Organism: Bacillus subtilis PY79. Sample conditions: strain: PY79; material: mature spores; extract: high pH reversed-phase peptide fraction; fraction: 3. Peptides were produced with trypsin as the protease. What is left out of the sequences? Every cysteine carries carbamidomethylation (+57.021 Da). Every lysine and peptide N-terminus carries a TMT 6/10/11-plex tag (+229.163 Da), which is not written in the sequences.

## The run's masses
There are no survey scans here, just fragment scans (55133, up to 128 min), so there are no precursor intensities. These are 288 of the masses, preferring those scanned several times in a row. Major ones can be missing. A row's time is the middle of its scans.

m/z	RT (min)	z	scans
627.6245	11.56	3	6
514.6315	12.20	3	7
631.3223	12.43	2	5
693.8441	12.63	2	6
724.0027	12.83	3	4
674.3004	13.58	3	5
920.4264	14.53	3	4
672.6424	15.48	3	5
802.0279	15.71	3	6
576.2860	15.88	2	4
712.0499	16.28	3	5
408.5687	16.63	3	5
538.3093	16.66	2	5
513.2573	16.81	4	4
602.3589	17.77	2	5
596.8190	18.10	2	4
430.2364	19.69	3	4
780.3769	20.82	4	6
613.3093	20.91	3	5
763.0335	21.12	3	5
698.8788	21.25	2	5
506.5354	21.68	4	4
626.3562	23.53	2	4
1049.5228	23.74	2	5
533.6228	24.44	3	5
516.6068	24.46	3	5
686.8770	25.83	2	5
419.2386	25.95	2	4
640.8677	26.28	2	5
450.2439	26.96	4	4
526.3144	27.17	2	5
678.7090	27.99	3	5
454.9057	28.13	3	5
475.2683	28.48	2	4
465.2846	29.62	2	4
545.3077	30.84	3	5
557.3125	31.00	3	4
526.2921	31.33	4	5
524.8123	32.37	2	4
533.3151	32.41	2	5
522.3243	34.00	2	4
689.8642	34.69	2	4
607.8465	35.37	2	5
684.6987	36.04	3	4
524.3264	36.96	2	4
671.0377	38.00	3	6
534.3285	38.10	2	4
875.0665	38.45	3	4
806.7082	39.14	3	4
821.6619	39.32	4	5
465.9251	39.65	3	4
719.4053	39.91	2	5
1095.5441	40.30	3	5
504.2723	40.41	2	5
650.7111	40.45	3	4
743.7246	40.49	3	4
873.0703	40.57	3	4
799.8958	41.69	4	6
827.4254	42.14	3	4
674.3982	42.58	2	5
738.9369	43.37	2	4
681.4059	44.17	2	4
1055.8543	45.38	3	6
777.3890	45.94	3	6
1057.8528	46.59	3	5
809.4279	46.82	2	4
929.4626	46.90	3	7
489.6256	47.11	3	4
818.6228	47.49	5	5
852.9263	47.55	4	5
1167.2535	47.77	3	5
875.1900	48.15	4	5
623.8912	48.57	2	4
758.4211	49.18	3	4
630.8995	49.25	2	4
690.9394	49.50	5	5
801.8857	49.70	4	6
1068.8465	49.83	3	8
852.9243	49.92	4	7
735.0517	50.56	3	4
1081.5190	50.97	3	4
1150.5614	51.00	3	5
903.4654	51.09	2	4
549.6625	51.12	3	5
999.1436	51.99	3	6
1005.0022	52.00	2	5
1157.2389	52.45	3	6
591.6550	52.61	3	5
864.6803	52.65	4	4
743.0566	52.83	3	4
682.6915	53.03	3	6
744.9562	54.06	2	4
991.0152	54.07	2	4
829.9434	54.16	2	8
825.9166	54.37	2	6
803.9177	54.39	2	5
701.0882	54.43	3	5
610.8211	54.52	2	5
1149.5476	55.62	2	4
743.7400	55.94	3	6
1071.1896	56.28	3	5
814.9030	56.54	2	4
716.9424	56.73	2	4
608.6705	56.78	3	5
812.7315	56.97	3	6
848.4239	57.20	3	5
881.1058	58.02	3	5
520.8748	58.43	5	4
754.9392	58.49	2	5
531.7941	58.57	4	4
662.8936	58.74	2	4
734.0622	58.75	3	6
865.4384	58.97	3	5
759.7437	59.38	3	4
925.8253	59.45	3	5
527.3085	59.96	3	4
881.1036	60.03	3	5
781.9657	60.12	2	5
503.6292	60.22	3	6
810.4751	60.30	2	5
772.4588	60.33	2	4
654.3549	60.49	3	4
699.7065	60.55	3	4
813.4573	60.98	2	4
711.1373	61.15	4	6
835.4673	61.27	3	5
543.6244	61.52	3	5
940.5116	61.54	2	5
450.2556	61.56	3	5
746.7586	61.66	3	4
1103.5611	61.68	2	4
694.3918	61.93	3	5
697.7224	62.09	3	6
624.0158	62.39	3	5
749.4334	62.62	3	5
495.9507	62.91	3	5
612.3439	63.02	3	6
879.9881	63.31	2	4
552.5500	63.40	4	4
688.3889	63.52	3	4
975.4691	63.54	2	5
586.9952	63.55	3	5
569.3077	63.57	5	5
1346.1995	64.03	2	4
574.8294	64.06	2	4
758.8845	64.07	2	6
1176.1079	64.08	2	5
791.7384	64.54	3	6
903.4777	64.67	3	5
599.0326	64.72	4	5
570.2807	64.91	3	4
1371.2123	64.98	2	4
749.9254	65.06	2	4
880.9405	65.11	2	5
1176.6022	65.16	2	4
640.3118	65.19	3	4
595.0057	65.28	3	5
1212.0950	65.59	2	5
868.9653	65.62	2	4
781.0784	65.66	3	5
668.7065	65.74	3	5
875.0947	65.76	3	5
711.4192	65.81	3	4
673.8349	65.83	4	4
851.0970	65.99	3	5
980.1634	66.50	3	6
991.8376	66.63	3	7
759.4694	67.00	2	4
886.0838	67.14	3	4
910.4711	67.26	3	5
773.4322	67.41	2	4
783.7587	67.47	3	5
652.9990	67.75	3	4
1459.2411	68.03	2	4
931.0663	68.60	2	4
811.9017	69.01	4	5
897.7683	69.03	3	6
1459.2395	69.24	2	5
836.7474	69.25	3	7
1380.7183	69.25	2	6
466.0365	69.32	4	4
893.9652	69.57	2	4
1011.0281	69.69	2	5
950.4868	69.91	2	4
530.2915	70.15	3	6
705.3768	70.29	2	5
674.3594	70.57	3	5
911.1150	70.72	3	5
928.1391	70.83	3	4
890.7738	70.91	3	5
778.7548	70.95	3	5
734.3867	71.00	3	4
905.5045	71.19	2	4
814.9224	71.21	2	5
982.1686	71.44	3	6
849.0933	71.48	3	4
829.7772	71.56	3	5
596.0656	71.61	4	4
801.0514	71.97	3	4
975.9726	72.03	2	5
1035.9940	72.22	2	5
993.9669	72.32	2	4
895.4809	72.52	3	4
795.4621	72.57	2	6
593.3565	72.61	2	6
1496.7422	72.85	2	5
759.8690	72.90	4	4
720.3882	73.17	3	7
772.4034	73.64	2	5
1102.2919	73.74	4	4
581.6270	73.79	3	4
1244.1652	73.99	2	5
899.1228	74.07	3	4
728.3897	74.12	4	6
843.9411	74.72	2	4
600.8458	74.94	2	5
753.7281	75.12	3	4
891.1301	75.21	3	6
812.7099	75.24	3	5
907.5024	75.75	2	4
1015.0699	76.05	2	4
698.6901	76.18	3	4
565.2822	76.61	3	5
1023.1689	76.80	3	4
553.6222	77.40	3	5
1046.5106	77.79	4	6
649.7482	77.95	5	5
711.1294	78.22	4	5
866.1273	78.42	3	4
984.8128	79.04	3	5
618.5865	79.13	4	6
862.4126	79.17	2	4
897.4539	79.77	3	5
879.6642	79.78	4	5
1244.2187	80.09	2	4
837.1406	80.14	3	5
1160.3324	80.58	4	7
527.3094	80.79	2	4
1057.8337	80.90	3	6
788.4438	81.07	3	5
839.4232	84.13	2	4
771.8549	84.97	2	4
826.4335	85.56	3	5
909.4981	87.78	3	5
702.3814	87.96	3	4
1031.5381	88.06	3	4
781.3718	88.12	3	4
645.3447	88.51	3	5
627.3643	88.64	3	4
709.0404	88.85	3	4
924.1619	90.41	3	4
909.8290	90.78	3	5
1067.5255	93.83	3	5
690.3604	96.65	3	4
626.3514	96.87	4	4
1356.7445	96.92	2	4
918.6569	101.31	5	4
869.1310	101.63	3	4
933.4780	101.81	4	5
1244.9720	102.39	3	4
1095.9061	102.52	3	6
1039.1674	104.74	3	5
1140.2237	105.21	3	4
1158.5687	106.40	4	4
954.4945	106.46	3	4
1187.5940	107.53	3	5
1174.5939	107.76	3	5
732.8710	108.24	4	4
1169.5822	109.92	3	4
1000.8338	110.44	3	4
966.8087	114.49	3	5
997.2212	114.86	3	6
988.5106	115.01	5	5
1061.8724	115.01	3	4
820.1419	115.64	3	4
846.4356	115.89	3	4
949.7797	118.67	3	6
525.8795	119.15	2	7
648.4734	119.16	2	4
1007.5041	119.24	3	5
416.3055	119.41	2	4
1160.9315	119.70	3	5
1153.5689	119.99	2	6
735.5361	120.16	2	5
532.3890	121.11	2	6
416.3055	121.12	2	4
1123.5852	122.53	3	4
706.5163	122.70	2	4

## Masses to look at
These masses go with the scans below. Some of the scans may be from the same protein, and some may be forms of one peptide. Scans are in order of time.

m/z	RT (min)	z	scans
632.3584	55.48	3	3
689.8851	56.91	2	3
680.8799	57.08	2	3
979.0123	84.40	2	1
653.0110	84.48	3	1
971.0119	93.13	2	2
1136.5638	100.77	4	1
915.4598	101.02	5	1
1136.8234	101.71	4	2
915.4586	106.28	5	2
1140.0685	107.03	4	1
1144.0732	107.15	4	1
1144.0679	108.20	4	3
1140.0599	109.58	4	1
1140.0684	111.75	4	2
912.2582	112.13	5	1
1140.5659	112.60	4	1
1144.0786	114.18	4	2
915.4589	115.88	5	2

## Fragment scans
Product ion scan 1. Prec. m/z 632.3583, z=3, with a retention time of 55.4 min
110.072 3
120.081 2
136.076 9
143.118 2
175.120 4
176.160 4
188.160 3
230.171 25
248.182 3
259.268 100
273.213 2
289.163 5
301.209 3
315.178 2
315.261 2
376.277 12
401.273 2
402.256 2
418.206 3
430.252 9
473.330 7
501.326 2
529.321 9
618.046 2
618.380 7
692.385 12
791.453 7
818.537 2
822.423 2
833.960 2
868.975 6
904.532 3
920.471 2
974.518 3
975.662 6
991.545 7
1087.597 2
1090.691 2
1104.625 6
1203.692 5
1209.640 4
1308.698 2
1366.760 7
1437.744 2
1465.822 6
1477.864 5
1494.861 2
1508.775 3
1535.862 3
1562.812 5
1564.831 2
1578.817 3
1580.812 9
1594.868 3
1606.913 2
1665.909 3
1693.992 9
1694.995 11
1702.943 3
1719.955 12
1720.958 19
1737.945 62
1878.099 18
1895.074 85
Assigned peaks: 175.120 = y1+ | 289.163 = y3+ | 418.206 = y4+ | 991.545 = y7+ | 1104.625 = y8+ | 1203.692 = y9+ | 1366.760 = y10+ | 1465.822 = y11+ | 1594.868 = y12+ | 301.209 = b1+ | 430.252 = b2+ | 529.321 = b3+ | 692.385 = b4+ | 791.453 = b5+ | 904.532 = b6+ | 1477.864 = b9+ | 1606.913 = b10+ | 1720.958 = b12+ | 974.518 = y7-NH3+ | 1087.597 = y8-NH3+ | 1702.943 = b12-H2O+ | 273.213 = a1+ | 402.256 = a2+ | 501.326 = a3+ | 1895.074 = prec+ | 136.076 = Imm-Y | 230.171 = cleaved tag
Suggested sequence: AEVYVLSKEEGGR - 99%
Protein: Elongation factor Tu (tuf, P33166)

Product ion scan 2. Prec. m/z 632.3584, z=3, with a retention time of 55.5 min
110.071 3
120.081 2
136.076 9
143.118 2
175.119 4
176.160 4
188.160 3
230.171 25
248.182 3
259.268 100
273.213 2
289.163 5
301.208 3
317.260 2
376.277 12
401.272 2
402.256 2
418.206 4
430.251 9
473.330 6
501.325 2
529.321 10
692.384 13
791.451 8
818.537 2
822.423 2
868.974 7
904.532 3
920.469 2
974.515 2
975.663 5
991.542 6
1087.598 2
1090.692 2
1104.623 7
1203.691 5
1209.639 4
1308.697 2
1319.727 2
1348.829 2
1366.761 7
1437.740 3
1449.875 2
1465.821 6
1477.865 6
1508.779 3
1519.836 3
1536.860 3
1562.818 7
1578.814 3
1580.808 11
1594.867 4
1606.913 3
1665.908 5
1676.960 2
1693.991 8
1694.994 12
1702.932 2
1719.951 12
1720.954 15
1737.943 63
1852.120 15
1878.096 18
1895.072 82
Same precursor as scan 1 and at about the same time. Shared peaks include scan 1's y3+, y4+, y7+, y8+, y9+, y10+, y11+ and y12+.
Assigned peaks: 175.119 = y1+ | 289.163 = y3+ | 418.206 = y4+ | 991.542 = y7+ | 1104.623 = y8+ | 1203.691 = y9+ | 1366.761 = y10+ | 1465.821 = y11+ | 1594.867 = y12+ | 301.208 = b1+ | 430.251 = b2+ | 529.321 = b3+ | 692.384 = b4+ | 791.451 = b5+ | 904.532 = b6+ | 1348.829 = b8+ | 1477.865 = b9+ | 1606.913 = b10+ | 1720.954 = b12+ | 974.515 = y7-NH3+ | 1087.598 = y8-NH3+ | 1702.932 = b12-H2O+ | 273.213 = a1+ | 402.256 = a2+ | 501.325 = a3+ | 1449.875 = a9+ | 1895.072 = prec+ | 136.076 = Imm-Y | 230.171 = cleaved tag
Suggested sequence: AEVYVLSKEEGGR - 99%
Protein: Elongation factor Tu (tuf, P33166)

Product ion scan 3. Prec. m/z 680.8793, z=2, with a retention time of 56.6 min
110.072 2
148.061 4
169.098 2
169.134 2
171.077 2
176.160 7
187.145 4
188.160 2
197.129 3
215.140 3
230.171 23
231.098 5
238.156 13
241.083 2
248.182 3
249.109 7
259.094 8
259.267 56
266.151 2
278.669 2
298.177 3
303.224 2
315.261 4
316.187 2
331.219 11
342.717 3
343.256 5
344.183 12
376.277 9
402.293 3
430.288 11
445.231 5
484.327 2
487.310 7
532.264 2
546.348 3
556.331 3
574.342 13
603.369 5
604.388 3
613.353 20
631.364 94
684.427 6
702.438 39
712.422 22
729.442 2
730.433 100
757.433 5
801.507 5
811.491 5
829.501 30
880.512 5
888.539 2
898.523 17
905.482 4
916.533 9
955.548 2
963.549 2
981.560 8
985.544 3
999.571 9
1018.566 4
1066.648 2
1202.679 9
Assigned peaks: 148.061 = y1+ | 249.109 = y2+ | 445.231 = y4+ | 532.264 = y5+ | 331.219 = b1+ | 430.288 = b2+ | 487.310 = b3+ | 574.342 = b4+ | 631.364 = b5+ | 730.433 = b6+ | 829.501 = b7+ | 916.533 = b8+ | 999.571 = b9+ | 231.098 = y2-H2O+ | 344.183 = y3-H2O+ | 556.331 = b4-H2O+ | 613.353 = b5-H2O+ | 712.422 = b6-H2O+ | 811.491 = b7-H2O+ | 898.523 = b8-H2O+ | 981.560 = b9-H2O+ | 303.224 = a1+ | 402.293 = a2+ | 546.348 = a4+ | 603.369 = a5+ | 702.438 = a6+ | 801.507 = a7+ | 888.539 = a8+ | 169.134 = int T(-h2o)I-CO | 171.077 = int ST(-h2o) | 187.145 = int IT-CO | 197.129 = int T(-h2o)I | 215.140 = int IT | 298.177 = int T(-h2o)IT | 230.171 = cleaved tag
Suggested sequence: TVGSGVVST(-h2o)ITE - 70%; else TVGSGVVS(-h2o)TITE - 15%
The fragments leave the site open.
Protein: Elongation factor Tu (tuf, P33166)

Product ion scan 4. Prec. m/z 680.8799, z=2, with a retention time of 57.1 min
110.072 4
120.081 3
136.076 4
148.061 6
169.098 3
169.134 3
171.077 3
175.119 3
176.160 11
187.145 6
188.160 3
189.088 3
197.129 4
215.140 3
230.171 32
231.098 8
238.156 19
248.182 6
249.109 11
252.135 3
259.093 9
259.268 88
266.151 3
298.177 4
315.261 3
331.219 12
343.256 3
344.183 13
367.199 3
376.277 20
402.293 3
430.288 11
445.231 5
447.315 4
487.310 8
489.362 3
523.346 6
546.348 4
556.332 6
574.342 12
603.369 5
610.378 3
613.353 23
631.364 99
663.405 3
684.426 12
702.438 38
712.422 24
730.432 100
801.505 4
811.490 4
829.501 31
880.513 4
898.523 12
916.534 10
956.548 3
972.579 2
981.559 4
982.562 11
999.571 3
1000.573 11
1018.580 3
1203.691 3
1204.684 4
Assigned peaks: 148.061 = y1+ | 249.109 = y2+ | 445.231 = y4+ | 331.219 = b1+ | 430.288 = b2+ | 487.310 = b3+ | 574.342 = b4+ | 631.364 = b5+ | 730.432 = b6+ | 829.501 = b7+ | 916.534 = b8+ | 999.571 = b9+ | 231.098 = y2-H2O+ | 344.183 = y3-H2O+ | 556.332 = b4-H2O+ | 613.353 = b5-H2O+ | 712.422 = b6-H2O+ | 811.490 = b7-H2O+ | 898.523 = b8-H2O+ | 981.559 = b9-H2O+ | 402.293 = a2+ | 546.348 = a4+ | 603.369 = a5+ | 702.438 = a6+ | 801.505 = a7+ | 169.134 = int T(-h2o)I-CO | 171.077 = int ST(-h2o) | 187.145 = int IT-CO | 197.129 = int T(-h2o)I | 215.140 = int IT | 298.177 = int T(-h2o)IT | 230.171 = cleaved tag
Suggested sequence: TVGSGVVST(-h2o)ITE - 75%; else TVGSGVVS(-h2o)TITE - 10%
The fragments leave the site open.
Protein: Elongation factor Tu (tuf, P33166)

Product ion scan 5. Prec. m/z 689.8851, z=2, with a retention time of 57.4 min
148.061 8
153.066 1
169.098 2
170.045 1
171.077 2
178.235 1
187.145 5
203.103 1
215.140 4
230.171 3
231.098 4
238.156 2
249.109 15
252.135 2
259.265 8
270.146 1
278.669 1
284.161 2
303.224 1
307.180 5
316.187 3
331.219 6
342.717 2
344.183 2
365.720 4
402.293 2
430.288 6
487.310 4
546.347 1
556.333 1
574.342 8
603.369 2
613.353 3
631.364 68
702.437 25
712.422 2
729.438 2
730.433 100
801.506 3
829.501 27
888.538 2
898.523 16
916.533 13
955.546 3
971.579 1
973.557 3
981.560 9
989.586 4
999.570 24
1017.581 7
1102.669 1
Assigned peaks: 148.061 = y1+ | 249.109 = y2+ | 331.219 = b1+ | 430.288 = b2+ | 487.310 = b3+ | 574.342 = b4+ | 631.364 = b5+ | 730.433 = b6+ | 829.501 = b7+ | 916.533 = b8+ | 1017.581 = b9+ | 231.098 = y2-H2O+ | 344.183 = y3-H2O+ | 556.333 = b4-H2O+ | 613.353 = b5-H2O+ | 712.422 = b6-H2O+ | 898.523 = b8-H2O+ | 999.570 = b9-H2O+ | 303.224 = a1+ | 402.293 = a2+ | 546.347 = a4+ | 603.369 = a5+ | 702.437 = a6+ | 801.506 = a7+ | 888.538 = a8+ | 989.586 = a9+ | 187.145 = int TI-CO | 215.140 = int TI | 316.187 = int TIT | 230.171 = cleaved tag
Suggested sequence: TVGSGVVSTITE - 99%
Protein: Elongation factor Tu (tuf, P33166)

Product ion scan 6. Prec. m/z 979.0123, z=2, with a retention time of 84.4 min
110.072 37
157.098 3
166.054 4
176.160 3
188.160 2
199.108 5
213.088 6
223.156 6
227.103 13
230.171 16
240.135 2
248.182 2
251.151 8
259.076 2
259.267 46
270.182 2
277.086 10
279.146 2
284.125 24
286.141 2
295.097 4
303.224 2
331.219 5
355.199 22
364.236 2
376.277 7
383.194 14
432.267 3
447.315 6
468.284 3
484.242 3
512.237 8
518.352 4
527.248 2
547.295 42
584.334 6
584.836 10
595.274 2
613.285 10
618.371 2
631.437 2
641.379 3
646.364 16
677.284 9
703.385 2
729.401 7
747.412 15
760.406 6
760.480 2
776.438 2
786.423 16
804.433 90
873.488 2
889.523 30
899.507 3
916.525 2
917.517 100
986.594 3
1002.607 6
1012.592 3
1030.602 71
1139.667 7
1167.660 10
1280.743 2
Assigned peaks: 166.054 = y1+ | 295.097 = y2+ | 677.284 = y6+ | 331.219 = b1+ | 432.267 = b2+ | 547.295 = b3+ | 646.364 = b4+ | 747.412 = b5+ | 804.433 = b6+ | 917.517 = b7+ | 1030.602 = b8+ | 1167.660 = b9+ | 584.334 = b9++ | 1280.743 = b10+ | 277.086 = y2-H2O+ | 613.285 = y6-CH4SO+ | 729.401 = b5-H2O+ | 786.423 = b6-H2O+ | 899.507 = b7-H2O+ | 1012.592 = b8-H2O+ | 303.224 = a1+ | 618.371 = a4+ | 776.438 = a6+ | 889.523 = a7+ | 1002.607 = a8+ | 1139.667 = a9+ | 157.098 = int GV | 199.108 = int PE-CO | 223.156 = int IH-CO | 227.103 = int PE | 251.151 = int IH | 284.125 = int PEG | 286.141 = int EGV | 364.236 = int IIH | 383.194 = int PEGV | 512.237 = int PEGVE | 110.072 = Imm-H | 230.171 = cleaved tag
Suggested sequence: TTDVTGIIHLPEGVEM(ox) - 99%
Protein: Elongation factor Tu (tuf, P33166)

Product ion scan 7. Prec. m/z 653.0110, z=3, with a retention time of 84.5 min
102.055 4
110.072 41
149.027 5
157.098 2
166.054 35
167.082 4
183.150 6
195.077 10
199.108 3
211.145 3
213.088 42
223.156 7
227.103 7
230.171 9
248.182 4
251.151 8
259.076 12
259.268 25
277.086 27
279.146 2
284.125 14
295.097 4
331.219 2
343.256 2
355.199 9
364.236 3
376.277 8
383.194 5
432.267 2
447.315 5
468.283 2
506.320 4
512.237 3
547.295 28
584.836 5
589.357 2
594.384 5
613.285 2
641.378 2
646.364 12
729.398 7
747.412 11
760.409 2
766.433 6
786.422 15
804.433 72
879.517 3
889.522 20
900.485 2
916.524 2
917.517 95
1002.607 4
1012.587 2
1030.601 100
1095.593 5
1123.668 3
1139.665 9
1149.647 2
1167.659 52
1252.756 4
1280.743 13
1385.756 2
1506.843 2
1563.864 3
Same neutral mass as scan 6, in a different charge state and at about the same time. Recurring here: scan 6's b5+, b6+, b7+, b8+, b9+, b10+, y1+ and y2+.
Assigned peaks: 166.054 = y1+ | 295.097 = y2+ | 331.219 = b1+ | 432.267 = b2+ | 547.295 = b3+ | 646.364 = b4+ | 747.412 = b5+ | 804.433 = b6+ | 917.517 = b7+ | 1030.601 = b8+ | 1167.659 = b9+ | 1280.743 = b10+ | 1506.843 = b12+ | 1563.864 = b13+ | 277.086 = y2-H2O+ | 613.285 = y6-CH4SO+ | 729.398 = b5-H2O+ | 786.422 = b6-H2O+ | 1012.587 = b8-H2O+ | 1149.647 = b9-H2O+ | 889.522 = a7+ | 1002.607 = a8+ | 1139.665 = a9+ | 1252.756 = a10+ | 157.098 = int GV | 183.150 = int LP-CO | 199.108 = int PE-CO | 211.145 = int LP | 223.156 = int IH-CO | 227.103 = int PE | 251.151 = int IH | 284.125 = int PEG | 364.236 = int IIH | 383.194 = int PEGV | 512.237 = int PEGVE | 102.055 = Imm-E | 110.072 = Imm-H | 230.171 = cleaved tag
Suggested sequence: TTDVTGIIHLPEGVEM(ox) - 99%
Protein: Elongation factor Tu (tuf, P33166)

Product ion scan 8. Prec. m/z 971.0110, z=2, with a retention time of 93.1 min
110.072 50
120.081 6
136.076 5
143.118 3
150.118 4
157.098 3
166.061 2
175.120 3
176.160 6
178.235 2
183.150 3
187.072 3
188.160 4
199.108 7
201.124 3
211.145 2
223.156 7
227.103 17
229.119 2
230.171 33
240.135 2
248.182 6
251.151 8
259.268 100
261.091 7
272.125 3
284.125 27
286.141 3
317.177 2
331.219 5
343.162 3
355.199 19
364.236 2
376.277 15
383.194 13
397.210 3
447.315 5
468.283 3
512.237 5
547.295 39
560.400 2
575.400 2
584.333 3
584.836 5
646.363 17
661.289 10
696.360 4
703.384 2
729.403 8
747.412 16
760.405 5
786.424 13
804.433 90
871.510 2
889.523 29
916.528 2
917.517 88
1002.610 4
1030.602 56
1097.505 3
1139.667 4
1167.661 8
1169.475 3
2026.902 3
Compared with scan 6, this peptide measures about 16.00 Da lighter. The peaks in common include scan 6's b3+, b4+, b5+, b6+, b7+, b8+, b9+ and b9++. Moved by the same mass: scan 6's y6+ to 661.289.
Assigned peaks: 661.289 = y6+ | 331.219 = b1+ | 547.295 = b3+ | 646.363 = b4+ | 747.412 = b5+ | 804.433 = b6+ | 917.517 = b7+ | 1030.602 = b8+ | 1167.661 = b9+ | 584.333 = b9++ | 261.091 = y2-H2O+ | 729.403 = b5-H2O+ | 786.424 = b6-H2O+ | 889.523 = a7+ | 1002.610 = a8+ | 1139.667 = a9+ | 157.098 = int GV | 183.150 = int LP-CO | 187.072 = int EG | 199.108 = int PE-CO | 201.124 = int VT | 211.145 = int LP | 223.156 = int IH-CO | 227.103 = int PE | 229.119 = int VE | 251.151 = int IH | 284.125 = int PEG | 286.141 = int EGV | 364.236 = int IIH | 383.194 = int PEGV | 397.210 = int LPEG | 512.237 = int PEGVE | 110.072 = Imm-H | 230.171 = cleaved tag
Suggested sequence: TTDVTGIIHLPEGVEM - 99%
Protein: Elongation factor Tu (tuf, P33166)

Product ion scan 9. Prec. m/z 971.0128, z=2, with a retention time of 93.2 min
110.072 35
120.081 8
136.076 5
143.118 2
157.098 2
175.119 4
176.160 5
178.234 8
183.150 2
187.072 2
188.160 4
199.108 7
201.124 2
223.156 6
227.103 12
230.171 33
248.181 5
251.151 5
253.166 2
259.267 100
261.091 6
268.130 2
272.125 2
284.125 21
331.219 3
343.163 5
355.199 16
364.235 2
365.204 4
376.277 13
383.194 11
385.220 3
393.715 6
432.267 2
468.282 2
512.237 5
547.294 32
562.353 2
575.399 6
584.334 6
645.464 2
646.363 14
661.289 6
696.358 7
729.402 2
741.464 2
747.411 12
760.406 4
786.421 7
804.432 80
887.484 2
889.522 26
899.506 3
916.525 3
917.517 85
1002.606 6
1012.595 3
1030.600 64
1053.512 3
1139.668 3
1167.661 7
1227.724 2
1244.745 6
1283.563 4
The same precursor as scan 8 and at about the same time. Recurring here: scan 8's b4+, b5+, b6+, b7+, b8+, b9+, b9++ and y6+.
Assigned peaks: 661.289 = y6+ | 331.219 = b1+ | 432.267 = b2+ | 547.294 = b3+ | 646.363 = b4+ | 747.411 = b5+ | 804.432 = b6+ | 917.517 = b7+ | 1030.600 = b8+ | 1167.661 = b9+ | 584.334 = b9++ | 261.091 = y2-H2O+ | 729.402 = b5-H2O+ | 786.421 = b6-H2O+ | 899.506 = b7-H2O+ | 1012.595 = b8-H2O+ | 887.484 = b15-H2O++ | 889.522 = a7+ | 1002.606 = a8+ | 1139.668 = a9+ | 157.098 = int GV | 187.072 = int EG | 199.108 = int PE-CO | 201.124 = int VT | 223.156 = int IH-CO | 227.103 = int PE | 251.151 = int IH | 284.125 = int PEG | 364.235 = int IIH | 383.194 = int PEGV | 512.237 = int PEGVE | 110.072 = Imm-H | 230.171 = cleaved tag
Suggested sequence: TTDVTGIIHLPEGVEM - 99%
Protein: Elongation factor Tu (tuf, P33166)

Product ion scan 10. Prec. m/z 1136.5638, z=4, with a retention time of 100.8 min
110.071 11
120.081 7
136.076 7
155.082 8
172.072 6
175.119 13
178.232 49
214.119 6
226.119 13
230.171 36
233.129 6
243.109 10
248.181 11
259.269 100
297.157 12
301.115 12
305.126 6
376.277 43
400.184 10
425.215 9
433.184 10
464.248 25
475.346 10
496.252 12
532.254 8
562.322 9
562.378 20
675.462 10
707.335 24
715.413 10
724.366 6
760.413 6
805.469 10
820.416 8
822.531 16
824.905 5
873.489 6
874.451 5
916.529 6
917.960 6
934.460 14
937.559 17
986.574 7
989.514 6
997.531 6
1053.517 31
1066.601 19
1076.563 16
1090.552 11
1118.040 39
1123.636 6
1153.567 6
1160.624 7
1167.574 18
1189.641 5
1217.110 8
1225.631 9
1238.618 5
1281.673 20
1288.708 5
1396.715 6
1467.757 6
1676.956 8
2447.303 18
Assigned peaks: 175.119 = y1+ | 989.514 = y9+ | 1076.563 = y10+ | 1189.641 = y11+ | 110.071 = Imm-H | 230.171 = cleaved tag
Suggested sequence: TTDVTGIIHLPEGVEMVMPGDNTEMN(deam)VELISTIAIEEGTR isolated at M+1 - 25%; else TTDVTGIIHLPEGVEMVMPGDN(deam)TEMNVELISTIAIEEGTR isolated at M+1 - 25%; else TTDVTGIIHLPEGVEMVMPGDNTEMNVELISTIAIEEGTR isolated at M+2 - 10%
A deamidated peptide is hard to tell from a heavier isotope of the unmodified one.
Protein: Elongation factor Tu (tuf, P33166), if the peptide is right

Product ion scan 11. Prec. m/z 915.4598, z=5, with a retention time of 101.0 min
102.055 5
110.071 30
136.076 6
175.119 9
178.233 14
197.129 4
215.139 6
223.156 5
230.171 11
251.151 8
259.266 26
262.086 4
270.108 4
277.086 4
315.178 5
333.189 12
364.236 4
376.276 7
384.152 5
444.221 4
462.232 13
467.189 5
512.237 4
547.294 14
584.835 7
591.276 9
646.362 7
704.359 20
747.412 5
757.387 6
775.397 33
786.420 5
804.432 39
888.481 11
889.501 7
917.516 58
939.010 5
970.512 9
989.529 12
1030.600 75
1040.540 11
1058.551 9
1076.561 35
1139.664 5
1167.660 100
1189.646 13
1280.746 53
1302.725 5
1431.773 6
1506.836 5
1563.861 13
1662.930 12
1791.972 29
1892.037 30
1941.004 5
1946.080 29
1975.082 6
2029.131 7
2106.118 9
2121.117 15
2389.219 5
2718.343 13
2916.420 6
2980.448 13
Assigned peaks: 175.119 = y1+ | 333.189 = y3+ | 462.232 = y4+ | 591.276 = y5+ | 704.359 = y6+ | 775.397 = y7+ | 888.481 = y8+ | 989.529 = y9+ | 1076.561 = y10+ | 1189.646 = y11+ | 1302.725 = y12+ | 1431.773 = y13+ | 547.294 = b3+ | 646.362 = b4+ | 747.412 = b5+ | 804.432 = b6+ | 917.516 = b7+ | 1030.600 = b8+ | 1167.660 = b9+ | 1280.746 = b10+ | 1506.836 = b12+ | 1563.861 = b13+ | 1662.930 = b14+ | 1791.972 = b15+ | 315.178 = y3-H2O+ | 444.221 = y4-H2O+ | 757.387 = y7-H2O+ | 1058.551 = y10-H2O+ | 786.420 = b6-H2O+ | 2718.343 = b24-CH4SO+ | 1139.664 = a9+ | 197.129 = int TI-H2O | 215.139 = int TI | 223.156 = int IH-CO | 251.151 = int IH | 262.086 = int M(ox)N | 270.108 = int PGD | 277.086 = int EM(ox) | 364.236 = int IIH | 384.152 = int PGDN | 512.237 = int PEGVE | 102.055 = Imm-E | 110.071 = Imm-H | 230.171 = cleaved tag
Suggested sequence: TTDVTGIIHLPEGVEM(ox)VMPGDNTEM(ox)NVELISTIAIEEGTR - 35%; else TTDVTGIIHLPEGVEM(ox)VM(ox)PGDNTEMNVELISTIAIEEGTR - 35%; else TTDVTGIIHLPEGVEMVM(ox)PGDNTEM(ox)NVELISTIAIEEGTR - 30%
The fragments leave the site open.
Protein: Elongation factor Tu (tuf, P33166)

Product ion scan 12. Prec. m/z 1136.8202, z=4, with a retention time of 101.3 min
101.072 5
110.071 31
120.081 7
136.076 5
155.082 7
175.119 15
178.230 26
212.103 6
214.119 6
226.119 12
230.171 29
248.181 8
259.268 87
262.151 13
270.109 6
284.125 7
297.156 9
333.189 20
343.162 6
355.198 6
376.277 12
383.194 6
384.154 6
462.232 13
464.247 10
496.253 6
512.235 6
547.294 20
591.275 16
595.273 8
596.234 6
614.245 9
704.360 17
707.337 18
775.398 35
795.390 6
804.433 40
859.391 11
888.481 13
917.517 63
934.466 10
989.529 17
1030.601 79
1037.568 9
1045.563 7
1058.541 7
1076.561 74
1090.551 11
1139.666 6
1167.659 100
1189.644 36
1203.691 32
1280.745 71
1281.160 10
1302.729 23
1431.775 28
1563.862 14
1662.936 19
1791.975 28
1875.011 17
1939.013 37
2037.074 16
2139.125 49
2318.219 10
Assigned peaks: 175.119 = y1+ | 333.189 = y3+ | 462.232 = y4+ | 591.275 = y5+ | 704.360 = y6+ | 775.398 = y7+ | 888.481 = y8+ | 989.529 = y9+ | 1076.561 = y10+ | 1189.644 = y11+ | 1302.729 = y12+ | 1431.775 = y13+ | 547.294 = b3+ | 804.433 = b6+ | 917.517 = b7+ | 1030.601 = b8+ | 1167.659 = b9+ | 1280.745 = b10+ | 1563.862 = b13+ | 1662.936 = b14+ | 1791.975 = b15+ | 1058.541 = y10-H2O+ | 1139.666 = a9+ | 155.082 = int PG | 214.119 = int NV | 270.109 = int PGD | 284.125 = int PEG | 343.162 = int NVE | 383.194 = int PEGV | 512.235 = int PEGVE | 110.071 = Imm-H | 230.171 = cleaved tag
Suggested sequence: TTDVTGIIHLPEGVEMVMPGDN(deam)TEMNVELISTIAIEEGTR isolated at M+2 - 35%; else TTDVTGIIHLPEGVEMVMPGDNTEMN(deam)VELISTIAIEEGTR isolated at M+2 - 30%; else TTDVTGIIHLPEGVEMVMPGDNTEMNVELISTIAIEEGTR isolated at M+3 - 25%
A deamidated peptide is hard to tell from a heavier isotope of the unmodified one.
Protein: Elongation factor Tu (tuf, P33166)

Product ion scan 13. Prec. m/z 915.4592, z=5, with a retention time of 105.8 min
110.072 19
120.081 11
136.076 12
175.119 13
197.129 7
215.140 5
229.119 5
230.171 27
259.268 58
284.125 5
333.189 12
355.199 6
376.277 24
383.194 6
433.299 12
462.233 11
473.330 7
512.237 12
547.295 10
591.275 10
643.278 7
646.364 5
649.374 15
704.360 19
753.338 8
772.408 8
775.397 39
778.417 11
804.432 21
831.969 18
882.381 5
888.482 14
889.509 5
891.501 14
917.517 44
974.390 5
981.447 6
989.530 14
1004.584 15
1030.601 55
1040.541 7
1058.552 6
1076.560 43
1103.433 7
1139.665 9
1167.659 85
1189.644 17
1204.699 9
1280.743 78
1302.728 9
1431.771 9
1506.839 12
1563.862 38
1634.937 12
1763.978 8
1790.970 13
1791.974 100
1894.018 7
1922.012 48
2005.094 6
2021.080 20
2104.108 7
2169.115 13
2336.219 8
Assigned peaks: 175.119 = y1+ | 333.189 = y3+ | 462.233 = y4+ | 591.275 = y5+ | 704.360 = y6+ | 775.397 = y7+ | 888.482 = y8+ | 989.530 = y9+ | 1076.560 = y10+ | 1189.644 = y11+ | 1302.728 = y12+ | 1431.771 = y13+ | 547.295 = b3+ | 646.364 = b4+ | 804.432 = b6+ | 917.517 = b7+ | 1030.601 = b8+ | 1167.659 = b9+ | 1280.743 = b10+ | 1506.839 = b12+ | 1563.862 = b13+ | 831.969 = b14++ | 1791.974 = b15+ | 2169.115 = b18+ | 1058.552 = y10-H2O+ | 1139.665 = a9+ | 1763.978 = a15+ | 197.129 = int TI-H2O | 215.140 = int TI | 229.119 = int VE | 284.125 = int PEG | 383.194 = int PEGV | 512.237 = int PEGVE | 110.072 = Imm-H | 230.171 = cleaved tag
Suggested sequence: TTDVTGIIHLPEGVEM(ox)VMPGDNTEM(ox)NVELISTIAIEEGTR - 50%; else TTDVTGIIHLPEGVEMVM(ox)PGDNTEM(ox)NVELISTIAIEEGTR - 45%; else TTDVTGIIHLPEGVEM(ox)VM(ox)PGDNTEMNVELISTIAIEEGTR - 5%
The fragments leave the site open.
Protein: Elongation factor Tu (tuf, P33166)

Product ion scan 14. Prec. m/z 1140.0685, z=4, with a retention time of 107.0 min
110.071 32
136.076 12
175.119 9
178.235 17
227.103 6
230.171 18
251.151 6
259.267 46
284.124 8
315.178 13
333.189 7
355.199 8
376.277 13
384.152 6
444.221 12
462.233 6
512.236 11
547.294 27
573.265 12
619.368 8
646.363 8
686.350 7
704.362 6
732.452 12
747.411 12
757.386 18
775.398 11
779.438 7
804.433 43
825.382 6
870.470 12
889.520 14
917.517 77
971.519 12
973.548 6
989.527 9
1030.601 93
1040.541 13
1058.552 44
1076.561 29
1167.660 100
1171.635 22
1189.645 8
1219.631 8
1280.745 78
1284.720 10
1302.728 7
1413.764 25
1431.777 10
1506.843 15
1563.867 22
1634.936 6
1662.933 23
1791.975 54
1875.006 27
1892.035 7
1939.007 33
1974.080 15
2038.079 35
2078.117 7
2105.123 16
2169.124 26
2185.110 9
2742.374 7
Against scan 7, this peptide measures about 2600.23 Da heavier. Shared peaks include that scan's b5+, b6+, b7+, b8+, b9+, b10+, b12+ and b13+.
Assigned peaks: 175.119 = y1+ | 333.189 = y3+ | 462.233 = y4+ | 704.362 = y6+ | 775.398 = y7+ | 989.527 = y9+ | 1076.561 = y10+ | 1189.645 = y11+ | 1302.728 = y12+ | 1431.777 = y13+ | 547.294 = b3+ | 646.363 = b4+ | 747.411 = b5+ | 804.433 = b6+ | 917.517 = b7+ | 1030.601 = b8+ | 1167.660 = b9+ | 1280.745 = b10+ | 1506.843 = b12+ | 1563.867 = b13+ | 1662.933 = b14+ | 1791.975 = b15+ | 1939.007 = b16+ | 2038.079 = b17+ | 2169.124 = b18+ | 315.178 = y3-H2O+ | 444.221 = y4-H2O+ | 573.265 = y5-H2O+ | 686.350 = y6-H2O+ | 757.386 = y7-H2O+ | 870.470 = y8-H2O+ | 971.519 = y9-H2O+ | 1058.552 = y10-H2O+ | 1171.635 = y11-H2O+ | 1284.720 = y12-H2O+ | 1413.764 = y13-H2O+ | 1875.006 = b16-CH4SO+ | 1974.080 = b17-CH4SO+ | 2105.123 = b18-CH4SO+ | 889.520 = a7+ | 1634.936 = a14+ | 227.103 = int PE | 251.151 = int IH | 284.124 = int PEG | 384.152 = int PGDN | 512.236 = int PEGVE | 110.071 = Imm-H | 230.171 = cleaved tag
Suggested sequence: TTDVTGIIHLPEGVEM(ox)VMPGDNTEMNVELISTIAIEEGTR - 95%
Protein: Elongation factor Tu (tuf, P33166)

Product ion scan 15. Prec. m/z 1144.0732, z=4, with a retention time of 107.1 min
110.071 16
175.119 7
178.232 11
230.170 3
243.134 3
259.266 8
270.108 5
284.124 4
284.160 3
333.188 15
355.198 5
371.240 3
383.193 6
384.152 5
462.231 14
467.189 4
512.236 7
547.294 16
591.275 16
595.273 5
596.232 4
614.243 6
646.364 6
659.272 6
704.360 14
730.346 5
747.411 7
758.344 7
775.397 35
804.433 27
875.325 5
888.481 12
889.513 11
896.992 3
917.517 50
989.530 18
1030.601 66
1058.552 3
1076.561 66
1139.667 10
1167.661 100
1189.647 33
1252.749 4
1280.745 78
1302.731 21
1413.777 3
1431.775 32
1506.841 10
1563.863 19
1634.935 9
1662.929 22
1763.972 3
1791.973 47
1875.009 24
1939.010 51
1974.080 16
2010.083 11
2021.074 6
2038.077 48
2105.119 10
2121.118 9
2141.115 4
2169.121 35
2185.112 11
Relative to scan 14, this peptide measures about 16.02 Da heavier. The peaks in common include that scan's y4+, y6+, y7+, y9+, y10+, y11+, y12+ and y13+.
Assigned peaks: 175.119 = y1+ | 333.188 = y3+ | 462.231 = y4+ | 591.275 = y5+ | 704.360 = y6+ | 775.397 = y7+ | 888.481 = y8+ | 989.530 = y9+ | 1076.561 = y10+ | 1189.647 = y11+ | 1302.731 = y12+ | 1431.775 = y13+ | 547.294 = b3+ | 646.364 = b4+ | 747.411 = b5+ | 804.433 = b6+ | 917.517 = b7+ | 1030.601 = b8+ | 1167.661 = b9+ | 1280.745 = b10+ | 1506.841 = b12+ | 1563.863 = b13+ | 1662.929 = b14+ | 1791.973 = b15+ | 1939.010 = b16+ | 2038.077 = b17+ | 2169.121 = b18+ | 1058.552 = y10-H2O+ | 1875.009 = b16-CH4SO+ | 1974.080 = b17-CH4SO+ | 2105.119 = b18-CH4SO+ | 1139.667 = a9+ | 1252.749 = a10+ | 1634.935 = a14+ | 1763.972 = a15+ | 2010.083 = a17+ | 2141.115 = a18+ | 243.134 = int EL | 270.108 = int PGD | 284.124 = int PEG | 383.193 = int PEGV | 384.152 = int PGDN | 512.236 = int PEGVE | 614.243 = int PGDNTE | 659.272 = int PEGVEM(ox) | 110.071 = Imm-H | 230.170 = cleaved tag
Suggested sequence: TTDVTGIIHLPEGVEM(ox)VMPGDNTEM(ox)NVELISTIAIEEGTR - 60%; else TTDVTGIIHLPEGVEM(ox)VM(ox)PGDNTEMNVELISTIAIEEGTR - 25%; else TTDVTGIIHLPEGVEMVM(ox)PGDNTEM(ox)NVELISTIAIEEGTR - 10%
The fragments leave the site open.
Protein: Elongation factor Tu (tuf, P33166)

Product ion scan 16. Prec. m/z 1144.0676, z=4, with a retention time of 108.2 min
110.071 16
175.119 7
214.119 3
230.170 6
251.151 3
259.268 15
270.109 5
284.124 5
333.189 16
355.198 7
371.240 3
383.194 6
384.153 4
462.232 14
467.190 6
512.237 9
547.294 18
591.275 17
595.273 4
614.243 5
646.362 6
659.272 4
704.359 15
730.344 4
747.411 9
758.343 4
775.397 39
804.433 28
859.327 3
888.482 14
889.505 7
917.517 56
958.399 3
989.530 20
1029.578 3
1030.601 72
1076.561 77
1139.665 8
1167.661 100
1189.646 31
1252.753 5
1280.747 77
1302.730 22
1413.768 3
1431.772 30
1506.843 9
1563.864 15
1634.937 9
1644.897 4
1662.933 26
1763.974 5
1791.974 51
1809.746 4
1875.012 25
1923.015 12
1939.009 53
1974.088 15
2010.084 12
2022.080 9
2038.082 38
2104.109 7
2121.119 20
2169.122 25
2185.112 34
Relative to scan 14, the neutral mass is about 16.00 Da heavier. The peaks in common include scan 14's y4+, y6+, y7+, y9+, y10+, y11+, y12+ and y13+.
Assigned peaks: 175.119 = y1+ | 333.189 = y3+ | 462.232 = y4+ | 591.275 = y5+ | 704.359 = y6+ | 775.397 = y7+ | 888.482 = y8+ | 989.530 = y9+ | 1076.561 = y10+ | 1189.646 = y11+ | 1302.730 = y12+ | 1431.772 = y13+ | 1644.897 = y15+ | 547.294 = b3+ | 646.362 = b4+ | 747.411 = b5+ | 804.433 = b6+ | 917.517 = b7+ | 1030.601 = b8+ | 1167.661 = b9+ | 1280.747 = b10+ | 1506.843 = b12+ | 1563.864 = b13+ | 1662.933 = b14+ | 1791.974 = b15+ | 1923.015 = b16+ | 2022.080 = b17+ | 2169.122 = b18+ | 1413.768 = y13-H2O+ | 1139.665 = a9+ | 1252.753 = a10+ | 1634.937 = a14+ | 1763.974 = a15+ | 214.119 = int NV | 251.151 = int IH | 270.109 = int PGD | 284.124 = int PEG | 383.194 = int PEGV | 384.153 = int PGDN | 512.237 = int PEGVE | 614.243 = int PGDNTE | 110.071 = Imm-H | 230.170 = cleaved tag
Suggested sequence: TTDVTGIIHLPEGVEMVM(ox)PGDNTEM(ox)NVELISTIAIEEGTR - 90%; else TTDVTGIIHLPEGVEM(ox)VMPGDNTEM(ox)NVELISTIAIEEGTR - 5%
The fragments leave the site open.
Protein: Elongation factor Tu (tuf, P33166)

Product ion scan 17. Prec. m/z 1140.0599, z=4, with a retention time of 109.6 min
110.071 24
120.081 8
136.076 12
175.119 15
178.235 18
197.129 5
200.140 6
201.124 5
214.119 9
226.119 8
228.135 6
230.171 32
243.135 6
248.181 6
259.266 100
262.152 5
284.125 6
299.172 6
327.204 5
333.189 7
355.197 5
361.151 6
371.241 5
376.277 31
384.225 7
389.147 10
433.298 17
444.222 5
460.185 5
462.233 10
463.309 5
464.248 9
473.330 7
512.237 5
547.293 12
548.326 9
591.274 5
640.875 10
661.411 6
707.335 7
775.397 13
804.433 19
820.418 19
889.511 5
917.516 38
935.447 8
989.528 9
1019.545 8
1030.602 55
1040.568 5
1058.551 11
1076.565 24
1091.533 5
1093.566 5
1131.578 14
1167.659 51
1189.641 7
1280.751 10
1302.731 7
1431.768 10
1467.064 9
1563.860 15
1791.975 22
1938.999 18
Same precursor as scan 14, but 3 min later. Shared peaks include that scan's y3+, y4+, y7+, y9+, y10+, y11+, y12+ and y13+.
Assigned peaks: 175.119 = y1+ | 333.189 = y3+ | 462.233 = y4+ | 591.274 = y5+ | 775.397 = y7+ | 989.528 = y9+ | 1076.565 = y10+ | 1189.641 = y11+ | 1302.731 = y12+ | 1431.768 = y13+ | 547.293 = b3+ | 804.433 = b6+ | 917.516 = b7+ | 1030.602 = b8+ | 1167.659 = b9+ | 1280.751 = b10+ | 640.875 = b10++ | 1563.860 = b13+ | 1791.975 = b15+ | 1938.999 = b16+ | 1019.545 = b17++ | 444.222 = y4-H2O+ | 1058.551 = y10-H2O+ | 201.124 = int VT | 214.119 = int NV | 243.135 = int EL | 284.125 = int PEG | 512.237 = int PEGVE | 110.071 = Imm-H | 230.171 = cleaved tag
Suggested sequence: TTDVTGIIHLPEGVEM(ox)VMPGDNTEMNVELISTIAIEEGTR - 80%; else TTDVTGIIHLPEGVEMVMPGDNTEM(ox)NVELISTIAIEEGTR - 5%; else TTDVTGIIHLPEGVEMVM(ox)PGDNTEMNVELISTIAIEEGTR - 5%
The fragments leave the site open.
Protein: Elongation factor Tu (tuf, P33166)

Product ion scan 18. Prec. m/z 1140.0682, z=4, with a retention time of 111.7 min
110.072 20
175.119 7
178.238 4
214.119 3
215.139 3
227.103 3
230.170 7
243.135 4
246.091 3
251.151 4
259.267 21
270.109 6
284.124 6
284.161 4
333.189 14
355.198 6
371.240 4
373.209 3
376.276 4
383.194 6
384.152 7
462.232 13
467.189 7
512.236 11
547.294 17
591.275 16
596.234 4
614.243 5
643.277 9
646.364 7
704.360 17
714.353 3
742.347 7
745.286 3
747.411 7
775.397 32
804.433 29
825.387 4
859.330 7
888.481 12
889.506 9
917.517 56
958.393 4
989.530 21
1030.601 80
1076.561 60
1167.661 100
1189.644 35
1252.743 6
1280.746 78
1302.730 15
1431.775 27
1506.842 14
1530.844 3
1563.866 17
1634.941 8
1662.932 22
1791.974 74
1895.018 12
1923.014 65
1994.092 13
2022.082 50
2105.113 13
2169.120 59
Same precursor as scan 14, but 5 min later. A modification may sit on another residue here, which would move the fragments between the two sites. Shared peaks include scan 14's y4+, y6+, y7+, y9+, y10+, y11+, y12+ and y13+.
Assigned peaks: 175.119 = y1+ | 333.189 = y3+ | 462.232 = y4+ | 591.275 = y5+ | 704.360 = y6+ | 775.397 = y7+ | 888.481 = y8+ | 989.530 = y9+ | 1076.561 = y10+ | 1189.644 = y11+ | 1302.730 = y12+ | 1431.775 = y13+ | 1530.844 = y14+ | 547.294 = b3+ | 646.364 = b4+ | 747.411 = b5+ | 804.433 = b6+ | 917.517 = b7+ | 1030.601 = b8+ | 1167.661 = b9+ | 1280.746 = b10+ | 1506.842 = b12+ | 1563.866 = b13+ | 1662.932 = b14+ | 1791.974 = b15+ | 1923.014 = b16+ | 2022.082 = b17+ | 2169.120 = b18+ | 2105.113 = b18-CH4SO+ | 1252.743 = a10+ | 1634.941 = a14+ | 1895.018 = a16+ | 1994.092 = a17+ | 214.119 = int NV | 215.139 = int TI | 227.103 = int PE | 243.135 = int EL | 246.091 = int MN | 251.151 = int IH | 270.109 = int PGD | 284.124 = int PEG | 373.209 = int STIA | 383.194 = int PEGV | 384.152 = int PGDN | 512.236 = int PEGVE | 614.243 = int PGDNTE | 643.277 = int PEGVEM | 110.072 = Imm-H | 230.170 = cleaved tag
Suggested sequence: TTDVTGIIHLPEGVEMVM(ox)PGDNTEMNVELISTIAIEEGTR - 65%; else TTDVTGIIHLPEGVEMVMPGDNTEM(ox)NVELISTIAIEEGTR - 30%
The fragments leave the site open.
Protein: Elongation factor Tu (tuf, P33166)

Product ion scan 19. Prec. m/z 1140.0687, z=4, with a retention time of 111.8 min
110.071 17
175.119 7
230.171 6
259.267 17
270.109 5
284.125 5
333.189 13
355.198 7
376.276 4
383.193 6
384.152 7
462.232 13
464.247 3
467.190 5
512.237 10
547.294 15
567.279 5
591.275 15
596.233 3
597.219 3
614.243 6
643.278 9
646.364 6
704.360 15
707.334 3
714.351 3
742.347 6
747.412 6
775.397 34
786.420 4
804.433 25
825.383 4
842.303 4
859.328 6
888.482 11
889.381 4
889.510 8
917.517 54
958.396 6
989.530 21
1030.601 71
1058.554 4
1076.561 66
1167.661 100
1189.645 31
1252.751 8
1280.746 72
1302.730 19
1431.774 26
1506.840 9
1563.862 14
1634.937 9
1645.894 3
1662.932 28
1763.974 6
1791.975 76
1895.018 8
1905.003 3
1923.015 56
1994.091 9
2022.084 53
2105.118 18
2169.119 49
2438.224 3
Same precursor as scan 14, but 5 min later. A modification may sit on another residue here, which would move the fragments between the two sites. Shared peaks include that scan's y4+, y6+, y7+, y9+, y10+, y11+, y12+ and y13+.
Assigned peaks: 175.119 = y1+ | 333.189 = y3+ | 462.232 = y4+ | 591.275 = y5+ | 704.360 = y6+ | 775.397 = y7+ | 888.482 = y8+ | 989.530 = y9+ | 1076.561 = y10+ | 1189.645 = y11+ | 1302.730 = y12+ | 1431.774 = y13+ | 547.294 = b3+ | 646.364 = b4+ | 747.412 = b5+ | 804.433 = b6+ | 917.517 = b7+ | 1030.601 = b8+ | 1167.661 = b9+ | 1280.746 = b10+ | 1506.840 = b12+ | 1563.862 = b13+ | 1662.932 = b14+ | 1791.975 = b15+ | 1923.015 = b16+ | 2022.084 = b17+ | 2169.119 = b18+ | 2438.224 = b21+ | 1058.554 = y10-H2O+ | 786.420 = b6-H2O+ | 1905.003 = b16-H2O+ | 2105.118 = b18-CH4SO+ | 1252.751 = a10+ | 1634.937 = a14+ | 1763.974 = a15+ | 1895.018 = a16+ | 1994.091 = a17+ | 270.109 = int PGD | 284.125 = int PEG | 383.193 = int PEGV | 384.152 = int PGDN | 512.237 = int PEGVE | 614.243 = int PGDNTE | 643.278 = int PEGVEM | 110.071 = Imm-H | 230.171 = cleaved tag
Suggested sequence: TTDVTGIIHLPEGVEMVM(ox)PGDNTEMNVELISTIAIEEGTR - 85%; else TTDVTGIIHLPEGVEMVMPGDNTEM(ox)NVELISTIAIEEGTR - 15%
The fragments leave the site open.
Protein: Elongation factor Tu (tuf, P33166)

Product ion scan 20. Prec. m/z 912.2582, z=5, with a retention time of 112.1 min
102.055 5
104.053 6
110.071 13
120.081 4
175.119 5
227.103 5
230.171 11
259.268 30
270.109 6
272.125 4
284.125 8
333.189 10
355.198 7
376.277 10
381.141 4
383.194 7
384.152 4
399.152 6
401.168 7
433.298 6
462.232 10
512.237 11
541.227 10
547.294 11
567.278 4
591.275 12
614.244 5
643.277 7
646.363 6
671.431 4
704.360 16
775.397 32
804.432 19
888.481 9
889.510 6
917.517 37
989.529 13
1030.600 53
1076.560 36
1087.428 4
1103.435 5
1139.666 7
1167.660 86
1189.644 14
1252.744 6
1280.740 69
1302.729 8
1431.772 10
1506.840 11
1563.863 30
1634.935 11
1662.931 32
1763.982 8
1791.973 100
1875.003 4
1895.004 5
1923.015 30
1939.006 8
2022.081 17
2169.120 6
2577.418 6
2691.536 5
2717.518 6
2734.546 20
Same neutral mass as scan 19, at another charge and at about the same time. Recurring here: scan 19's y6+, y7+, y8+, y9+, y10+, y11+, y12+ and y13+.
Assigned peaks: 175.119 = y1+ | 333.189 = y3+ | 462.232 = y4+ | 591.275 = y5+ | 704.360 = y6+ | 775.397 = y7+ | 888.481 = y8+ | 989.529 = y9+ | 1076.560 = y10+ | 1189.644 = y11+ | 1302.729 = y12+ | 1431.772 = y13+ | 547.294 = b3+ | 646.363 = b4+ | 804.432 = b6+ | 917.517 = b7+ | 1030.600 = b8+ | 1167.660 = b9+ | 1280.740 = b10+ | 1506.840 = b12+ | 1563.863 = b13+ | 1662.931 = b14+ | 1791.973 = b15+ | 1923.015 = b16+ | 2022.081 = b17+ | 2169.120 = b18+ | 1139.666 = a9+ | 1252.744 = a10+ | 1634.935 = a14+ | 1763.982 = a15+ | 227.103 = int PE | 270.109 = int PGD | 284.125 = int PEG | 383.194 = int PEGV | 384.152 = int PGDN | 512.237 = int PEGVE | 614.244 = int PGDNTE | 643.277 = int PEGVEM | 102.055 = Imm-E | 104.053 = Imm-M | 110.071 = Imm-H | 230.171 = cleaved tag
Suggested sequence: TTDVTGIIHLPEGVEMVM(ox)PGDNTEMNVELISTIAIEEGTR - 80%; else TTDVTGIIHLPEGVEMVMPGDNTEM(ox)NVELISTIAIEEGTR - 15%
The fragments leave the site open.
Protein: Elongation factor Tu (tuf, P33166)

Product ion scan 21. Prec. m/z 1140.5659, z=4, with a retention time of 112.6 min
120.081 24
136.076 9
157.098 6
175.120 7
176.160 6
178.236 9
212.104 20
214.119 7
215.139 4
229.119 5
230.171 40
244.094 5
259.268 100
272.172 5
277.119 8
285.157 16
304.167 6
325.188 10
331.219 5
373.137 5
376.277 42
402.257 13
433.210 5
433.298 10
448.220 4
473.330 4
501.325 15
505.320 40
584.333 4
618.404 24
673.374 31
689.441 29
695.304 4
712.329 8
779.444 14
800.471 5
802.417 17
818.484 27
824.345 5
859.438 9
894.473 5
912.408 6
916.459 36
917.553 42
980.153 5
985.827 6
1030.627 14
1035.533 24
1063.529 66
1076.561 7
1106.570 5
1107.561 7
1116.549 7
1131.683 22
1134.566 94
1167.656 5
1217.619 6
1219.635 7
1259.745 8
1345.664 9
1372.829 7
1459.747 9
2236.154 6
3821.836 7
Assigned peaks: 175.120 = y1+ | 1076.561 = y10+ | 331.219 = b1+ | 1167.656 = b9+ | 584.333 = b9++ | 230.171 = cleaved tag
Suggested sequence: TTDVTGIIHLPEGVEM(ox)VMPGDN(deam)TEMNVELISTIAIEEGTR isolated at M+1 - 15%; else TTDVTGIIHLPEGVEM(ox)VMPGDNTEMN(deam)VELISTIAIEEGTR isolated at M+1 - 15%
Protein: Elongation factor Tu (tuf, P33166), if the peptide is right

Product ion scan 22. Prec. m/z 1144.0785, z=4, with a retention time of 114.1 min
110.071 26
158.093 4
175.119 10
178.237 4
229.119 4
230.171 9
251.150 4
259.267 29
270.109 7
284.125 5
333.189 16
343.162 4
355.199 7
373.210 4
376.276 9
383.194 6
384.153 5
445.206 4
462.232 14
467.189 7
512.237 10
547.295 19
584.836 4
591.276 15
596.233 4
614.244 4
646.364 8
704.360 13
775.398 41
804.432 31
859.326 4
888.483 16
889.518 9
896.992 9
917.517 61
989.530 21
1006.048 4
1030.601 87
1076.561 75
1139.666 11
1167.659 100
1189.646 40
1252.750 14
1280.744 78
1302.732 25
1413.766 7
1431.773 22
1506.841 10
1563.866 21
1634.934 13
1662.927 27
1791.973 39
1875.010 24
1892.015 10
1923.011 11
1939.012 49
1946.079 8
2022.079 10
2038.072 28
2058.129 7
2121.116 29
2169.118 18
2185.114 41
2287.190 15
Same precursor as scan 16, but 6 min later. Shared peaks include that scan's y6+, y7+, y8+, y9+, y10+, y11+, y12+ and y13+.
Assigned peaks: 175.119 = y1+ | 333.189 = y3+ | 462.232 = y4+ | 591.276 = y5+ | 704.360 = y6+ | 775.398 = y7+ | 888.483 = y8+ | 989.530 = y9+ | 1076.561 = y10+ | 1189.646 = y11+ | 1302.732 = y12+ | 1431.773 = y13+ | 547.295 = b3+ | 646.364 = b4+ | 804.432 = b6+ | 917.517 = b7+ | 1030.601 = b8+ | 1167.659 = b9+ | 1280.744 = b10+ | 1506.841 = b12+ | 1563.866 = b13+ | 1662.927 = b14+ | 1791.973 = b15+ | 1923.011 = b16+ | 2022.079 = b17+ | 2169.118 = b18+ | 158.093 = y1-NH3+ | 445.206 = y4-NH3+ | 1413.766 = y13-H2O+ | 889.518 = a7+ | 1139.666 = a9+ | 1252.750 = a10+ | 1634.934 = a14+ | 229.119 = int VE | 251.150 = int IH | 270.109 = int PGD | 284.125 = int PEG | 343.162 = int NVE | 373.210 = int STIA | 383.194 = int PEGV | 384.153 = int PGDN | 512.237 = int PEGVE | 614.244 = int PGDNTE | 110.071 = Imm-H | 230.171 = cleaved tag
Suggested sequence: TTDVTGIIHLPEGVEMVM(ox)PGDNTEM(ox)NVELISTIAIEEGTR - 55%; else TTDVTGIIHLPEGVEM(ox)VMPGDNTEM(ox)NVELISTIAIEEGTR - 25%; else TTDVTGIIHLPEGVEM(ox)VM(ox)PGDNTEMNVELISTIAIEEGTR - 5%
The fragments leave the site open.
Protein: Elongation factor Tu (tuf, P33166)

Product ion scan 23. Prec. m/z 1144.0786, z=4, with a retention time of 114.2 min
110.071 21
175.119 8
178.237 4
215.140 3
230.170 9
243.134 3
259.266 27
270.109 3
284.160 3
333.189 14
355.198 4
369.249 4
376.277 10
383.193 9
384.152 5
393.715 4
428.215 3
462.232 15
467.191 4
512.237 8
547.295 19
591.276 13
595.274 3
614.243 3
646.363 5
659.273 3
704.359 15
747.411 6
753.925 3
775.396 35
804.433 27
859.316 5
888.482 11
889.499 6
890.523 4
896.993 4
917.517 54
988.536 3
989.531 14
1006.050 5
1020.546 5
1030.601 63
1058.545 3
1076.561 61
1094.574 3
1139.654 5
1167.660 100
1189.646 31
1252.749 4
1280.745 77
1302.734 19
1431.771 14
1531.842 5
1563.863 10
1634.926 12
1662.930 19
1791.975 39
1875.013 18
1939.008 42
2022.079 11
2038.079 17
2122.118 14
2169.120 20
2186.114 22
The same precursor as scan 16, but 6 min later. The peaks in common include scan 16's y6+, y7+, y8+, y9+, y10+, y11+, y12+ and y13+.
Assigned peaks: 175.119 = y1+ | 333.189 = y3+ | 462.232 = y4+ | 591.276 = y5+ | 704.359 = y6+ | 775.396 = y7+ | 888.482 = y8+ | 989.531 = y9+ | 1076.561 = y10+ | 1189.646 = y11+ | 1302.734 = y12+ | 1431.771 = y13+ | 547.295 = b3+ | 646.363 = b4+ | 747.411 = b5+ | 804.433 = b6+ | 917.517 = b7+ | 1030.601 = b8+ | 1167.660 = b9+ | 1280.745 = b10+ | 753.925 = b12++ | 1563.863 = b13+ | 1662.930 = b14+ | 1791.975 = b15+ | 2022.079 = b17+ | 2169.120 = b18+ | 1058.545 = y10-H2O+ | 1252.749 = a10+ | 1634.926 = a14+ | 215.140 = int TI | 243.134 = int EL | 270.109 = int PGD | 383.193 = int PEGV | 384.152 = int PGDN | 512.237 = int PEGVE | 614.243 = int PGDNTE | 110.071 = Imm-H | 230.170 = cleaved tag
Suggested sequence: TTDVTGIIHLPEGVEMVM(ox)PGDNTEM(ox)NVELISTIAIEEGTR - 50%; else TTDVTGIIHLPEGVEM(ox)VMPGDNTEM(ox)NVELISTIAIEEGTR - 35%
The fragments leave the site open.
Protein: Elongation factor Tu (tuf, P33166)

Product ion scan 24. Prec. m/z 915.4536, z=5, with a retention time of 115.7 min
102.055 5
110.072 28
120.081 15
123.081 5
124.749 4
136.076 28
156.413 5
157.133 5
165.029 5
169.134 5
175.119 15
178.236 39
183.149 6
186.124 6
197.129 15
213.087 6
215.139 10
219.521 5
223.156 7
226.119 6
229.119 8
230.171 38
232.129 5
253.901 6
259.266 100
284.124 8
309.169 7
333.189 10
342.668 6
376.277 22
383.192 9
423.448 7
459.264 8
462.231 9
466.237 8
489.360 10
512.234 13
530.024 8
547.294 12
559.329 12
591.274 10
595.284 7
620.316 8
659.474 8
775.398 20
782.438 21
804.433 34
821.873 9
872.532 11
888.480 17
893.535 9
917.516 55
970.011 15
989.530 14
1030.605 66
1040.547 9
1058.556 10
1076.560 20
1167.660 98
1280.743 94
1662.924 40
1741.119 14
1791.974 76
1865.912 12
The same neutral mass as scan 16, at another charge, but 8 min later. A modification may sit on another residue here, which would move the fragments between the two sites. The peaks in common include scan 16's y1+, y3+, y4+, y5+, y7+, y8+, y9+ and y10+.
Assigned peaks: 175.119 = y1+ | 333.189 = y3+ | 462.231 = y4+ | 591.274 = y5+ | 775.398 = y7+ | 888.480 = y8+ | 989.530 = y9+ | 1076.560 = y10+ | 547.294 = b3+ | 804.433 = b6+ | 917.516 = b7+ | 1030.605 = b8+ | 1167.660 = b9+ | 1280.743 = b10+ | 782.438 = b13++ | 1662.924 = b14+ | 1791.974 = b15+ | 970.011 = b16++ | 1058.556 = y10-H2O+ | 197.129 = int TI-H2O | 215.139 = int TI | 229.119 = int VE | 284.124 = int PEG | 383.192 = int PEGV | 512.234 = int PEGVE | 102.055 = Imm-E | 110.072 = Imm-H | 230.171 = cleaved tag
Suggested sequence: TTDVTGIIHLPEGVEM(ox)VMPGDNTEM(ox)NVELISTIAIEEGTR - 50%; else TTDVTGIIHLPEGVEM(ox)VM(ox)PGDNTEMNVELISTIAIEEGTR - 35%
The fragments leave the site open.
Protein: Elongation factor Tu (tuf, P33166)

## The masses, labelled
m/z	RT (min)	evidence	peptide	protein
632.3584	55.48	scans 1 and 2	AEVYVLSKEEGGR	tuf
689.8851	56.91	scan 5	TVGSGVVSTITE	tuf
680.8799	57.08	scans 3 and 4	TVGSGVVST(-h2o)ITE (site uncertain)	tuf
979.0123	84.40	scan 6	TTDVTGIIHLPEGVEM(ox)	tuf
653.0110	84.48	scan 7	TTDVTGIIHLPEGVEM(ox)	tuf
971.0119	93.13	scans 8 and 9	TTDVTGIIHLPEGVEM	tuf
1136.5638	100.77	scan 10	TTDVTGIIHLPEGVEMVMPGDNTEMN(deam)VELISTIAIEEGTR isolated at M+1 (only a guess)	tuf, if the peptide is right
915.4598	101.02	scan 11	TTDVTGIIHLPEGVEM(ox)VMPGDNTEM(ox)NVELISTIAIEEGTR (site uncertain)	tuf
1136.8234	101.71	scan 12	TTDVTGIIHLPEGVEMVMPGDN(deam)TEMNVELISTIAIEEGTR isolated at M+2 (uncertain)	tuf
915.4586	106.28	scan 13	TTDVTGIIHLPEGVEM(ox)VMPGDNTEM(ox)NVELISTIAIEEGTR (site uncertain)	tuf
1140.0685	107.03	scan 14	TTDVTGIIHLPEGVEM(ox)VMPGDNTEMNVELISTIAIEEGTR	tuf
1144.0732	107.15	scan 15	TTDVTGIIHLPEGVEM(ox)VMPGDNTEM(ox)NVELISTIAIEEGTR (site uncertain)	tuf
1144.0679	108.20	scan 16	TTDVTGIIHLPEGVEMVM(ox)PGDNTEM(ox)NVELISTIAIEEGTR (site uncertain)	tuf
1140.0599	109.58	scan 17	TTDVTGIIHLPEGVEM(ox)VMPGDNTEMNVELISTIAIEEGTR (site uncertain)	tuf
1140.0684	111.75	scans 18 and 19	TTDVTGIIHLPEGVEMVM(ox)PGDNTEMNVELISTIAIEEGTR (site uncertain)	tuf
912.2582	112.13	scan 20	TTDVTGIIHLPEGVEMVM(ox)PGDNTEMNVELISTIAIEEGTR (site uncertain)	tuf
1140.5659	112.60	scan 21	TTDVTGIIHLPEGVEM(ox)VMPGDN(deam)TEMNVELISTIAIEEGTR isolated at M+1 (only a guess)	tuf, if the peptide is right
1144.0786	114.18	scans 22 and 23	TTDVTGIIHLPEGVEMVM(ox)PGDNTEM(ox)NVELISTIAIEEGTR (site uncertain)	tuf
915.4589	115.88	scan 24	TTDVTGIIHLPEGVEM(ox)VMPGDNTEM(ox)NVELISTIAIEEGTR (site uncertain)	tuf

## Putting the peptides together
- Scans 1, 2, 3, 4, 5, 6, 7, 8, 9, 11, 12, 13, 14, 15, 16, 17, 18, 19, 20, 22, 23 and 24: 4 peptides of Elongation factor Tu (tuf, P33166). These scans cover residues 309-321, 337-376 and 385-396 of its 396 residues. Scans 10 and 21 may belong here too.